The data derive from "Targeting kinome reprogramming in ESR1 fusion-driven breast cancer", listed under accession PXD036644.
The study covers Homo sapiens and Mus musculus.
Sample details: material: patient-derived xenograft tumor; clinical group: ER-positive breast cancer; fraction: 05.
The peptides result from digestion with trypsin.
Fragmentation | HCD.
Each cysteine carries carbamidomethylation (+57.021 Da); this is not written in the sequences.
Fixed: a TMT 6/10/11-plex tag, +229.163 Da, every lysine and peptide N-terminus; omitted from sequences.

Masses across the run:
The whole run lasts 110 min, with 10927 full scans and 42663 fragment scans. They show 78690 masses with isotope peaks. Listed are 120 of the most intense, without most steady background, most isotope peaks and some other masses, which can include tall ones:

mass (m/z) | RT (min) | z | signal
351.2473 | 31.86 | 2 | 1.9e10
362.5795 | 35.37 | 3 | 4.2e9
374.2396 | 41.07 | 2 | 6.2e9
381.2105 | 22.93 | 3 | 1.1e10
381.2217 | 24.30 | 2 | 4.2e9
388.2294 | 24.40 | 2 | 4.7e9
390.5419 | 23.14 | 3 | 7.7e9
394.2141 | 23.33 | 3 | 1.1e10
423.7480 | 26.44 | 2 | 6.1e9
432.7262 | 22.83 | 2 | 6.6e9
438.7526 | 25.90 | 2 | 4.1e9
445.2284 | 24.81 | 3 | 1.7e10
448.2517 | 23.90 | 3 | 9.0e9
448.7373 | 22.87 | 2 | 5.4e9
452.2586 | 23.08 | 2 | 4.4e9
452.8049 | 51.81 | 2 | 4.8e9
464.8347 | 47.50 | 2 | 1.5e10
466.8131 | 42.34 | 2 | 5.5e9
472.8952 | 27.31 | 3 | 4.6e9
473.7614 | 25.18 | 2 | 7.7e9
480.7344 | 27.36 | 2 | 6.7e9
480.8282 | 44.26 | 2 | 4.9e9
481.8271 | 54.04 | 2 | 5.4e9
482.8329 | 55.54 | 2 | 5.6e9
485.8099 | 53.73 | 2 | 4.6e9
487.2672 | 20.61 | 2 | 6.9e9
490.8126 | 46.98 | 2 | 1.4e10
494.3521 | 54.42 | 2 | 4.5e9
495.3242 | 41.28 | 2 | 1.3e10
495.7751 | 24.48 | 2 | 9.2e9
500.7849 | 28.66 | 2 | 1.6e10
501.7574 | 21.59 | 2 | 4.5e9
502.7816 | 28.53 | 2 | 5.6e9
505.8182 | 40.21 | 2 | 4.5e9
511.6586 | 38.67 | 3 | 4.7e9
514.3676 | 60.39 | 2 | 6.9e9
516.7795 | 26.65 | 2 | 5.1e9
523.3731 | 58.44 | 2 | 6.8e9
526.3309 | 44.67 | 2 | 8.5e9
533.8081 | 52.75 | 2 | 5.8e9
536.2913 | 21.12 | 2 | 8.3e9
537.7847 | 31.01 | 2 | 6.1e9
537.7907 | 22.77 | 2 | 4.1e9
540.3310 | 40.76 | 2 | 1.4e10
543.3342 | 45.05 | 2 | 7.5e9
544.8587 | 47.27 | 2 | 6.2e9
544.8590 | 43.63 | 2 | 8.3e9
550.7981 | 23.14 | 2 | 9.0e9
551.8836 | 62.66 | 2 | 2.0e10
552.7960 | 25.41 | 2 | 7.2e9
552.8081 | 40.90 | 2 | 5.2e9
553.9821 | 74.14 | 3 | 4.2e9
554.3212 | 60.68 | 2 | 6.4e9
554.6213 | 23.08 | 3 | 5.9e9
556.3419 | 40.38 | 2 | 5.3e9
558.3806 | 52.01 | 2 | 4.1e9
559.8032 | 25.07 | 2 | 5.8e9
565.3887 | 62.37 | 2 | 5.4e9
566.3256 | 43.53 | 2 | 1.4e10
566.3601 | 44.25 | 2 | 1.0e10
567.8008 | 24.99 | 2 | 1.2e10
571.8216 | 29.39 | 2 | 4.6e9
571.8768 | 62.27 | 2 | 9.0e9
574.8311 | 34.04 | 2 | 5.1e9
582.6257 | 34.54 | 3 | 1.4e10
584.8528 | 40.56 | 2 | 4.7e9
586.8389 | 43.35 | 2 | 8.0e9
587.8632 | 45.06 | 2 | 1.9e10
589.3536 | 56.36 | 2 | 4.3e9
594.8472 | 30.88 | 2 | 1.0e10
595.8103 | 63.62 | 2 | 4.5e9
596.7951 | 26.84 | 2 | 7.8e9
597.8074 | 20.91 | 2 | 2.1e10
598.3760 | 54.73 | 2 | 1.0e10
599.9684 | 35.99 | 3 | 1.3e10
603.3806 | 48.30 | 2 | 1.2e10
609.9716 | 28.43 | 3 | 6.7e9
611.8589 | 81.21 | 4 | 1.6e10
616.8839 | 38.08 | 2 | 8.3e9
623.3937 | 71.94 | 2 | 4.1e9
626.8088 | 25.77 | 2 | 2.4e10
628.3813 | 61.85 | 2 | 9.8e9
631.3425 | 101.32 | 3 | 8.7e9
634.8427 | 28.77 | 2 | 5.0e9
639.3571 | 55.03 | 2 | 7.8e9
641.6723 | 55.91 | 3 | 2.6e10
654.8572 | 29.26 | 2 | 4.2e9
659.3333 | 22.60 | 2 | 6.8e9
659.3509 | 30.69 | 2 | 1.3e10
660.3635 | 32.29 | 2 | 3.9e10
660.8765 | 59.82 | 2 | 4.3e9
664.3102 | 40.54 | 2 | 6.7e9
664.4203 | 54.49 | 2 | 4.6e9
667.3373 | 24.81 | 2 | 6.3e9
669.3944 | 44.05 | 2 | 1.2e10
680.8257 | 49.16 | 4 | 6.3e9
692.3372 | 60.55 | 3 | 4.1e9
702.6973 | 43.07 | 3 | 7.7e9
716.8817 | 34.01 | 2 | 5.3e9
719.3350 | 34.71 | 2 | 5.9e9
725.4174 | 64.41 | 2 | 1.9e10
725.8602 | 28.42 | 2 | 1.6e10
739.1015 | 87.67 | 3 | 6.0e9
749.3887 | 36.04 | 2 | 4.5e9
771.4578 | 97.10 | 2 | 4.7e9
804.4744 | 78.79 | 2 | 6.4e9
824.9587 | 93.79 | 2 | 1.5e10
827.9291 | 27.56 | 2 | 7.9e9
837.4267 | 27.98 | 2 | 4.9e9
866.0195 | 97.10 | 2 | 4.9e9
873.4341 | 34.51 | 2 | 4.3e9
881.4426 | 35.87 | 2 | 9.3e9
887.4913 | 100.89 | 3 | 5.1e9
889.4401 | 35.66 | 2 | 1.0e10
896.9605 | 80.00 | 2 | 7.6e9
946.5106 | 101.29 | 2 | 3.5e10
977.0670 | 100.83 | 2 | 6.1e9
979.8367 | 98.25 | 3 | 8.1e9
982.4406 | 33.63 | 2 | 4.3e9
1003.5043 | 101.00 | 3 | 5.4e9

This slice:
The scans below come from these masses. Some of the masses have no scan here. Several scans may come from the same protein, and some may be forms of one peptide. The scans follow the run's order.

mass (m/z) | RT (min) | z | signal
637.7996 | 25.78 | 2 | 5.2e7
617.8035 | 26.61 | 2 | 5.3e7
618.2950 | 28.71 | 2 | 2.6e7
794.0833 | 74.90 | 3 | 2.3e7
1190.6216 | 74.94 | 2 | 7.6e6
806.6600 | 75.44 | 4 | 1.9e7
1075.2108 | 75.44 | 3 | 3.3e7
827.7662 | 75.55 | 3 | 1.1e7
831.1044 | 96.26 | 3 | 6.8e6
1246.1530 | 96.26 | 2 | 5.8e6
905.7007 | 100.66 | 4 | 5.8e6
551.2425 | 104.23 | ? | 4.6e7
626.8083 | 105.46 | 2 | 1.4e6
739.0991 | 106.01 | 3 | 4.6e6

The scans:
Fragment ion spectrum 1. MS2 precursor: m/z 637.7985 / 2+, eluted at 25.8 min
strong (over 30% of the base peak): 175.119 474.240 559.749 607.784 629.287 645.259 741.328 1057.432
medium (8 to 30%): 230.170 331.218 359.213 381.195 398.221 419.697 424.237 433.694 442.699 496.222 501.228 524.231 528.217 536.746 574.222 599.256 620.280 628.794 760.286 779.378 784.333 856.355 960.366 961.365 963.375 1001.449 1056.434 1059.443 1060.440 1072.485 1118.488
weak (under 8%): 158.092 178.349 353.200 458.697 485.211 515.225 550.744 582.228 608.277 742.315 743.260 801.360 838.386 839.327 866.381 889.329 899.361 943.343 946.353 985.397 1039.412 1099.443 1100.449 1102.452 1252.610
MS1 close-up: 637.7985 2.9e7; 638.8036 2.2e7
Top candidate: EDAANNYAR, carrying a sodium ion in place of a proton (+21.982 Da) at an undetermined site, probability 0.55
Ions assigned: 175.119 is y1, 779.378 is y7, 381.195 is b1, 496.222 is b2, 866.381 is b6, 158.092 is y1-NH3, 620.280 is b4-H2O, 353.200 is a1, 838.386 is a6, 628.794 is p-H2O^2, 629.287 is p-NH3^2, 230.170 is intact tag

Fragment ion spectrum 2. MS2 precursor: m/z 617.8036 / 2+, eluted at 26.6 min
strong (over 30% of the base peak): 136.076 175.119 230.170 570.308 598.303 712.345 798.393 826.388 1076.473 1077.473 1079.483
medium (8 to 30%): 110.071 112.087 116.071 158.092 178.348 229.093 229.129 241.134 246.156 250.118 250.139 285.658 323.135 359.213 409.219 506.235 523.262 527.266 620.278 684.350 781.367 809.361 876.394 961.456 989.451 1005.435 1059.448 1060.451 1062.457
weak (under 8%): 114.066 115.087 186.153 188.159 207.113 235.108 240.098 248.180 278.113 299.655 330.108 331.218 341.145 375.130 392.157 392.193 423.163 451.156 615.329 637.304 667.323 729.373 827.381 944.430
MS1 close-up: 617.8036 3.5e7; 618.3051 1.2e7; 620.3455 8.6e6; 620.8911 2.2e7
Top candidate: ED[Dehydrated]AANNYAR, probability 0.85
Ions assigned: 175.119 is y1, 246.156 is y2, 409.219 is y3, 523.262 is y4, 637.304 is y5, 876.394 is y8, 359.213 is b1, 527.266 is b3, 598.303 is b4, 712.345 is b5, 826.388 is b6, 989.451 is b7, 158.092 is y1-NH3, 229.129 is y2-NH3, 392.193 is y3-NH3, 506.235 is y4-NH3, 620.278 is y5-NH3, 809.361 is b6-NH3, 331.218 is a1, 570.308 is a4, 684.350 is a5, 798.393 is a6, 961.456 is a7, 207.113 is internal YA-CO, 229.093 is internal NN, 235.108 is internal YA, 240.098 is internal D[Dehydrated]AA, 250.118 is internal NY-CO, 278.113 is internal NY, 392.157 is internal NNY, 112.087 is R-NH3 immonium, 136.076 is Y immonium, 230.170 is intact tag

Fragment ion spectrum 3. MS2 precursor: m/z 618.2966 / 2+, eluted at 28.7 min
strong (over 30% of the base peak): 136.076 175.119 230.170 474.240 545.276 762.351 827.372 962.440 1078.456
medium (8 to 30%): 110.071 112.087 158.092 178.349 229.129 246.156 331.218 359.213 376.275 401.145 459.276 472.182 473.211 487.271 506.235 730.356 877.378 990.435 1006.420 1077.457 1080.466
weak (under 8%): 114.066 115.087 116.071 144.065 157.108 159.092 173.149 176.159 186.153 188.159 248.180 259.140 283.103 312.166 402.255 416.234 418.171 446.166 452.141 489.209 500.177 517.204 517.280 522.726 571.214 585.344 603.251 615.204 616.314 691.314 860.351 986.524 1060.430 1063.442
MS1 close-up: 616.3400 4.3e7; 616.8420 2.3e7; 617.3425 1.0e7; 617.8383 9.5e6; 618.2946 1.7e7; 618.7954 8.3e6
Relative to scan 2, this peptide measures about 0.99 Da heavier. Shared peaks include that scan's b1, y1 and y2. Shifted by that mass: that scan's b6 to 827.372, b7 to 990.435, y8 to 877.378.
Top candidate: EDAANN[Ammonia-loss]YAR, probability 0.75
Ions assigned: 175.119 is y1, 246.156 is y2, 506.235 is y4, 691.314 is y6, 762.351 is y7, 877.378 is y8, 359.213 is b1, 474.240 is b2, 545.276 is b3, 616.314 is b4, 730.356 is b5, 827.372 is b6, 990.435 is b7, 157.108 is y1-H2O, 158.092 is y1-NH3, 229.129 is y2-NH3, 489.209 is y4-NH3, 603.251 is y5-NH3, 860.351 is y8-NH3, 331.218 is a1, 517.280 is a3, 962.440 is a7, 283.103 is internal ANN[Ammonia-loss], 446.166 is internal ANN[Ammonia-loss]Y, 112.087 is R-NH3 immonium, 136.076 is Y immonium, 230.170 is intact tag

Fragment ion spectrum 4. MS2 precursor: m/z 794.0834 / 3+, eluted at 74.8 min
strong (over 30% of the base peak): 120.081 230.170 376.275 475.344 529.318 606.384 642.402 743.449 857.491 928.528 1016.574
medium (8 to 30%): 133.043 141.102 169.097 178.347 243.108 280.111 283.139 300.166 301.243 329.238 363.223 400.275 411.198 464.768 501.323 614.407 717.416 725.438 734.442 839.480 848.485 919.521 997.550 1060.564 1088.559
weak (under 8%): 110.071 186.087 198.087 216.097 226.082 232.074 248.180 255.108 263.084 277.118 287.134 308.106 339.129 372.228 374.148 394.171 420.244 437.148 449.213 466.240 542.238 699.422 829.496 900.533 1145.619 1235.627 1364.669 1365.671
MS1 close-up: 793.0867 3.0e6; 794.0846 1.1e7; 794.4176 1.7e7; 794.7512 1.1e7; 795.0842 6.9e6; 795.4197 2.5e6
Top candidate: VAEITNACFEPANQMVK, probability 0.99
Ions assigned: 376.275 is y1, 475.344 is y2, 606.384 is y3, 734.442 is y4, 848.485 is y5, 919.521 is y6, 1016.574 is y7, 1145.619 is y8, 329.238 is b1, 400.275 is b2, 529.318 is b3, 642.402 is b4, 743.449 is b5, 857.491 is b6, 928.528 is b7, 1088.559 is b8, 1235.627 is b9, 1364.669 is b10, 717.416 is y4-NH3, 725.438 is b5-H2O, 839.480 is b6-H2O, 301.243 is a1, 501.323 is a3, 614.407 is a4, 829.496 is a6, 900.533 is a7, 1060.564 is a8, 141.102 is internal PA-CO, 169.097 is internal PA, 186.087 is internal NA, 198.087 is internal TN-H2O, 216.097 is internal TN, 232.074 is internal AC, 243.108 is internal NQ, 277.118 is internal FE, 280.111 is internal CF-CO, 283.139 is internal PAN, 287.134 is internal TNA, 308.106 is internal CF, 374.148 is internal NQM, 411.198 is internal PANQ, 437.148 is internal CFE, 542.238 is internal PANQM, 120.081 is F immonium, 133.043 is C(cam) immonium, 230.170 is intact tag, 1365.671 is b10 13C

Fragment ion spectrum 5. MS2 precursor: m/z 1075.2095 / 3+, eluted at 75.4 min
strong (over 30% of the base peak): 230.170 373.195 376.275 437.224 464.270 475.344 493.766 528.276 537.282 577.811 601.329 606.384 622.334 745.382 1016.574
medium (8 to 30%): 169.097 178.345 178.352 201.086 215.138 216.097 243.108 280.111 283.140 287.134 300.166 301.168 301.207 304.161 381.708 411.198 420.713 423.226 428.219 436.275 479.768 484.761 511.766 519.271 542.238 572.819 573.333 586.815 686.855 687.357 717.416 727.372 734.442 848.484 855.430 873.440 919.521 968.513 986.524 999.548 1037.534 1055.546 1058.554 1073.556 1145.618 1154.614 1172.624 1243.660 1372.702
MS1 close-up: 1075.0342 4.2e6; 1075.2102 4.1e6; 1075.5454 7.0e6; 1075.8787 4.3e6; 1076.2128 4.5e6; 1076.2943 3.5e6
Relative to scan 4, this peptide measures about 843.38 Da heavier. Shared peaks include that scan's y1, y2, y3, y4, y5, y6, y7 and y8. Shifted by that mass: scan 4's b1 to 1172.624 (b8 here), b2 to 1243.660 (b9 here), b3 to 1372.702 (b10 here).
Top candidate: AYHEQ[Deamidated]LTVAEITNACFEPANQMVK, probability 0.95
Ions assigned: 376.275 is y1, 475.344 is y2, 606.384 is y3, 734.442 is y4, 848.484 is y5, 919.521 is y6, 1016.574 is y7, 1145.618 is y8, 301.207 is b1, 464.270 is b2, 601.329 is b3, 301.168 is b3^2, 537.282 is b7^2, 1172.624 is b8, 586.815 is b8^2, 1243.660 is b9, 622.334 is b9^2, 1372.702 is b10, 686.855 is b10^2, 717.416 is y4-NH3, 999.548 is y7-NH3, 528.276 is b7-H2O^2, 1154.614 is b8-H2O, 577.811 is b8-H2O^2, 436.275 is a2, 573.333 is a3, 169.097 is internal PA, 201.086 is internal AE, 215.138 is internal LT, 216.097 is internal TN, 243.108 is internal NQ, 283.140 is internal PAN, 287.134 is internal TNA, 411.198 is internal PANQ, 542.238 is internal PANQM, 230.170 is intact tag, 687.357 is b10^2 13C

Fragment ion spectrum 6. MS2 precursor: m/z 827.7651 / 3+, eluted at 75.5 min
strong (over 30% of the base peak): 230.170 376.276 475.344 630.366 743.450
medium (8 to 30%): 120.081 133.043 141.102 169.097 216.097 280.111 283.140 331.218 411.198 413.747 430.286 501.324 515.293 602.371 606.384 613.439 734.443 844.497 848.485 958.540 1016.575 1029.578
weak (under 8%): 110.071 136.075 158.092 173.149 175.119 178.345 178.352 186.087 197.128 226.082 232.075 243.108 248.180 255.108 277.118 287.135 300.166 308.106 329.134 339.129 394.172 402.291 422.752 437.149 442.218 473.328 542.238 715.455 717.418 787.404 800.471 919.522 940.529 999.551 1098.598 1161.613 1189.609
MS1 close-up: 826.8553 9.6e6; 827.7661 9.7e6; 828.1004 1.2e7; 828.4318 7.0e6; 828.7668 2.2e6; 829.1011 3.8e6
Compared with scan 4, this peptide measures about 101.05 Da heavier. Recurring here: scan 4's y1, y2, y3, y4, y5, y6 and y7. Shifted by that mass: that scan's b1 to 430.286 (b2 here), b2 to 501.324 (b3 here), b3 to 630.366 (b4 here), b4 to 743.450 (b5 here), b5 to 844.497 (b6 here).
Top candidate: TVAEITNACFEPANQMVK, probability 0.99
Ions assigned: 376.276 is y1, 475.344 is y2, 606.384 is y3, 734.443 is y4, 848.485 is y5, 919.522 is y6, 1016.575 is y7, 331.218 is b1, 430.286 is b2, 501.324 is b3, 630.366 is b4, 743.450 is b5, 844.497 is b6, 958.540 is b7, 1029.578 is b8, 1189.609 is b9, 717.418 is y4-NH3, 999.551 is y7-NH3, 940.529 is b7-H2O, 402.291 is a2, 473.328 is a3, 602.371 is a4, 715.455 is a5, 1161.613 is a9, 141.102 is internal PA-CO, 158.092 is internal NA-CO, 169.097 is internal PA, 186.087 is internal NA, 216.097 is internal TN, 232.075 is internal AC, 243.108 is internal NQ, 277.118 is internal FE, 280.111 is internal CF-CO, 283.140 is internal PAN, 287.135 is internal TNA, 308.106 is internal CF, 411.198 is internal PANQ, 437.149 is internal CFE, 542.238 is internal PANQM, 120.081 is F immonium, 133.043 is C(cam) immonium, 230.170 is intact tag

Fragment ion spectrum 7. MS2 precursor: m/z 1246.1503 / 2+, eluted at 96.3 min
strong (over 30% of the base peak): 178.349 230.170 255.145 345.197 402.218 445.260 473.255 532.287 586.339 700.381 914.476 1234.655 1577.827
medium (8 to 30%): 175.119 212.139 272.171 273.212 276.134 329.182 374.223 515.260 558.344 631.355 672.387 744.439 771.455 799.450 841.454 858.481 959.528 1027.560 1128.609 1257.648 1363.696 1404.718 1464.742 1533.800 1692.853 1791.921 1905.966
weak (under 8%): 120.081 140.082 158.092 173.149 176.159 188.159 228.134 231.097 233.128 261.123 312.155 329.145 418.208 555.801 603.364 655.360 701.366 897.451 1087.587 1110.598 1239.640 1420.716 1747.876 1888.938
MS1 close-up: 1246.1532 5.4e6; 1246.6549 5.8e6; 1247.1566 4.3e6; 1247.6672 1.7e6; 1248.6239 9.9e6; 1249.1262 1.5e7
Top candidate: DGALNVDLTEFQTNLVPYPR, probability 0.99
Ions assigned: 175.119 is y1, 272.171 is y2, 532.287 is y4, 631.355 is y5, 744.439 is y6, 858.481 is y7, 959.528 is y8, 1087.587 is y9, 1234.655 is y10, 1363.696 is y11, 1464.742 is y12, 1577.827 is y13, 1692.853 is y14, 1791.921 is y15, 1905.966 is y16, 345.197 is b1, 402.218 is b2, 473.255 is b3, 586.339 is b4, 700.381 is b5, 799.450 is b6, 914.476 is b7, 1027.560 is b8, 1128.609 is b9, 1257.648 is b10, 1404.718 is b11, 1747.876 is b14, 158.092 is y1-NH3, 255.145 is y2-NH3, 418.208 is y3-NH3, 515.260 is y4-NH3, 841.454 is y7-NH3, 1888.938 is y16-NH3, 897.451 is b7-NH3, 1110.598 is b9-H2O, 1239.640 is b10-H2O, 374.223 is a2, 445.260 is a3, 558.344 is a4, 672.387 is a5, 771.455 is a6, 228.134 is internal LN, 231.097 is internal TE, 233.128 is internal PY-CO, 261.123 is internal PY, 276.134 is internal FQ, 329.145 is internal NVD, 329.182 is internal TNL, 120.081 is F immonium, 230.170 is intact tag

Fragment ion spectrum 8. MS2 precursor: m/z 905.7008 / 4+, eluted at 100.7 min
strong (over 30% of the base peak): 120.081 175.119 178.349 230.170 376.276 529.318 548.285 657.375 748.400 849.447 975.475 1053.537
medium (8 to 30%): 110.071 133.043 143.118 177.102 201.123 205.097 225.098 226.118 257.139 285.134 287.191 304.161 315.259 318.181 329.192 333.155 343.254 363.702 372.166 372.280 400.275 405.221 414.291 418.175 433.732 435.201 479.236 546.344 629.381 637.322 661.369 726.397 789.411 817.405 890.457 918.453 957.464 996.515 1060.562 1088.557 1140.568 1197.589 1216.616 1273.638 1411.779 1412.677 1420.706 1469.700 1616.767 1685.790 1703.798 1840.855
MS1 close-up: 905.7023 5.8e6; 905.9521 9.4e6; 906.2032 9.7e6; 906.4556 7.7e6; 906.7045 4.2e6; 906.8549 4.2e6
Top candidate: LADQCTGLQGFLVFHSFGGGTGSGFTSLLMER, probability 0.99
Ions assigned: 175.119 is y1, 304.161 is y2, 435.201 is y3, 548.285 is y4, 661.369 is y5, 748.400 is y6, 849.447 is y7, 996.515 is y8, 1053.537 is y9, 1140.568 is y10, 1197.589 is y11, 1412.677 is y14, 1469.700 is y15, 1616.767 is y16, 1703.798 is y17, 1840.855 is y18, 343.254 is b1, 414.291 is b2, 529.318 is b3, 657.375 is b4, 817.405 is b5, 918.453 is b6, 975.475 is b7, 1088.557 is b8, 1216.616 is b9, 1273.638 is b10, 1420.706 is b11, 418.175 is y3-NH3, 1685.790 is y17-H2O, 957.464 is b7-H2O, 315.259 is a1, 629.381 is a4, 789.411 is a5, 890.457 is a6, 1060.562 is a8, 177.102 is internal GF-CO, 201.123 is internal SL, 205.097 is internal GF, 225.098 is internal HS, 257.139 is internal FH-CO, 285.134 is internal FH, 318.181 is internal GFL, 333.155 is internal QGF, 372.166 is internal FHS, 110.071 is H immonium, 120.081 is F immonium, 133.043 is C(cam) immonium, 230.170 is intact tag

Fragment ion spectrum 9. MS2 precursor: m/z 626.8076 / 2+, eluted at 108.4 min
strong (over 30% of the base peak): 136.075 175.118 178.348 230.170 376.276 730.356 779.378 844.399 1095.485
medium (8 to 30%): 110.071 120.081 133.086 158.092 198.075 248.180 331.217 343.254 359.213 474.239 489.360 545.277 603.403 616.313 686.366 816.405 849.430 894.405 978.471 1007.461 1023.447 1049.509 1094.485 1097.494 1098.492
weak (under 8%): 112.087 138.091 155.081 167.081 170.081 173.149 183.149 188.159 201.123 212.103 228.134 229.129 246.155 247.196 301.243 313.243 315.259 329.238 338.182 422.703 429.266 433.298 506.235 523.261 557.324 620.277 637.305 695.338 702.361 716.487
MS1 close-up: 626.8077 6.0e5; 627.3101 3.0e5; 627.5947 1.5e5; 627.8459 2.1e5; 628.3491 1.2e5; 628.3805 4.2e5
Compared with scan 2, the neutral mass is about 18.01 Da heavier. The peaks in common include scan 2's b1, y1, y2, y4 and y5. Shifted by that mass: that scan's b3 to 545.277, b4 to 616.313, b5 to 730.356, b6 to 844.399, b7 to 1007.461.
Top candidate: EDAANNYAR, probability 0.99
Ions assigned: 175.118 is y1, 246.155 is y2, 523.261 is y4, 637.305 is y5, 779.378 is y7, 894.405 is y8, 359.213 is b1, 474.239 is b2, 545.277 is b3, 616.313 is b4, 730.356 is b5, 844.399 is b6, 1007.461 is b7, 158.092 is y1-NH3, 229.129 is y2-NH3, 506.235 is y4-NH3, 620.277 is y5-NH3, 331.217 is a1, 702.361 is a5, 816.405 is a6, 112.087 is R-NH3 immonium, 136.075 is Y immonium, 230.170 is intact tag

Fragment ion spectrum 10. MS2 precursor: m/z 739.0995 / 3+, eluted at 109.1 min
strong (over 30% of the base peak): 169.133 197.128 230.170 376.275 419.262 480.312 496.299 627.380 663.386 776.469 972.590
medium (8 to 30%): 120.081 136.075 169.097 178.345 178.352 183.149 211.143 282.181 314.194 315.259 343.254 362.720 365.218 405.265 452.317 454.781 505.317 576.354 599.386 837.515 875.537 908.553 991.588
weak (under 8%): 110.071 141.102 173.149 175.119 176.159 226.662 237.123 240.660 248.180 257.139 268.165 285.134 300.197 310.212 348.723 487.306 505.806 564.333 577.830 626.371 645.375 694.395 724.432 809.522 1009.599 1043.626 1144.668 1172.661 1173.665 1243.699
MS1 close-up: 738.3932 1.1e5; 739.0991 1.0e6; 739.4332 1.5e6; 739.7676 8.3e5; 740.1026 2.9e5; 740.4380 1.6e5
Top candidate: IHFPLATYAPVISAEK, probability 0.99
Ions assigned: 376.275 is y1, 505.317 is y2, 576.354 is y3, 663.386 is y4, 776.469 is y5, 875.537 is y6, 972.590 is y7, 1043.626 is y8, 343.254 is b1, 480.312 is b2, 240.660 is b2^2, 627.380 is b3, 314.194 is b3^2, 724.432 is b4, 362.720 is b4^2, 837.515 is b5, 419.262 is b5^2, 908.553 is b6, 454.781 is b6^2, 1009.599 is b7, 1172.661 is b8, 1243.699 is b9, 487.306 is y2-H2O, 645.375 is y4-H2O, 991.588 is b7-H2O, 496.299 is b7-H2O^2, 577.830 is b8-H2O^2, 315.259 is a1, 452.317 is a2, 599.386 is a3, 809.522 is a5, 1144.668 is a8, 141.102 is internal AP-CO, 169.097 is internal AP, 169.133 is internal PV-CO, 183.149 is internal PL-CO, 197.128 is internal PV, 211.143 is internal PL, 257.139 is internal HF-CO, 268.165 is internal APV, 282.181 is internal PLA, 285.134 is internal HF, 310.212 is internal PVI, 110.071 is H immonium, 120.081 is F immonium, 136.075 is Y immonium, 230.170 is intact tag, 1173.665 is b8 13C

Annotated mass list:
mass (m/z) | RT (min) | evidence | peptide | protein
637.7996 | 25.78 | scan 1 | EDAANNYAR and a sodium ion in place of a proton (+21.982 Da), position not fixed by the fragments (uncertain) | Tuba1c (or a close relative), if the peptide is right
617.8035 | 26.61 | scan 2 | ED[Dehydrated]AANNYAR | Tuba1c (or a close relative)
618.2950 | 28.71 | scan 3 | EDAANN[Ammonia-loss]YAR (uncertain) | Tuba1c (or a close relative), if the peptide is right
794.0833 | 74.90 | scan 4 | VAEITNACFEPANQMVK | Tuba1c (or a close relative)
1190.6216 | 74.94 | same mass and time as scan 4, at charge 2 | VAEITNACFEPANQMVK | Tuba1c (or a close relative)
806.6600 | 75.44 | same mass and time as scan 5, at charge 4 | AYHEQ[Deamidated]LTVAEITNACFEPANQMVK | Tuba1c
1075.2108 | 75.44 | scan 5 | AYHEQ[Deamidated]LTVAEITNACFEPANQMVK | Tuba1c
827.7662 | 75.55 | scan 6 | TVAEITNACFEPANQMVK | Tuba1c
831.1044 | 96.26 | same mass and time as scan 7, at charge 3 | DGALNVDLTEFQTNLVPYPR | Tuba1c (or a close relative)
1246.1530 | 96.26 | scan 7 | DGALNVDLTEFQTNLVPYPR | Tuba1c (or a close relative)
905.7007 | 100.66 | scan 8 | LADQCTGLQGFLVFHSFGGGTGSGFTSLLMER | Tuba1c (or a close relative)
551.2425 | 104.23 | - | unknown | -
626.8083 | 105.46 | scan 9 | EDAANNYAR | Tuba1c (or a close relative)
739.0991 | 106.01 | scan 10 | IHFPLATYAPVISAEK | Tuba1c (or a close relative)

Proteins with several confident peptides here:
- Scans 2, 4, 5, 6, 7, 8, 9 and 10: 7 peptides of Tubulin alpha-1C chain (Tuba1c, P68373, Mus musculus). These scans cover residues 97-105, 125-156 and 245-304 of its 449 residues. 5 of the peptides could also come from a close relative. Scans 1 and 3 may belong here too.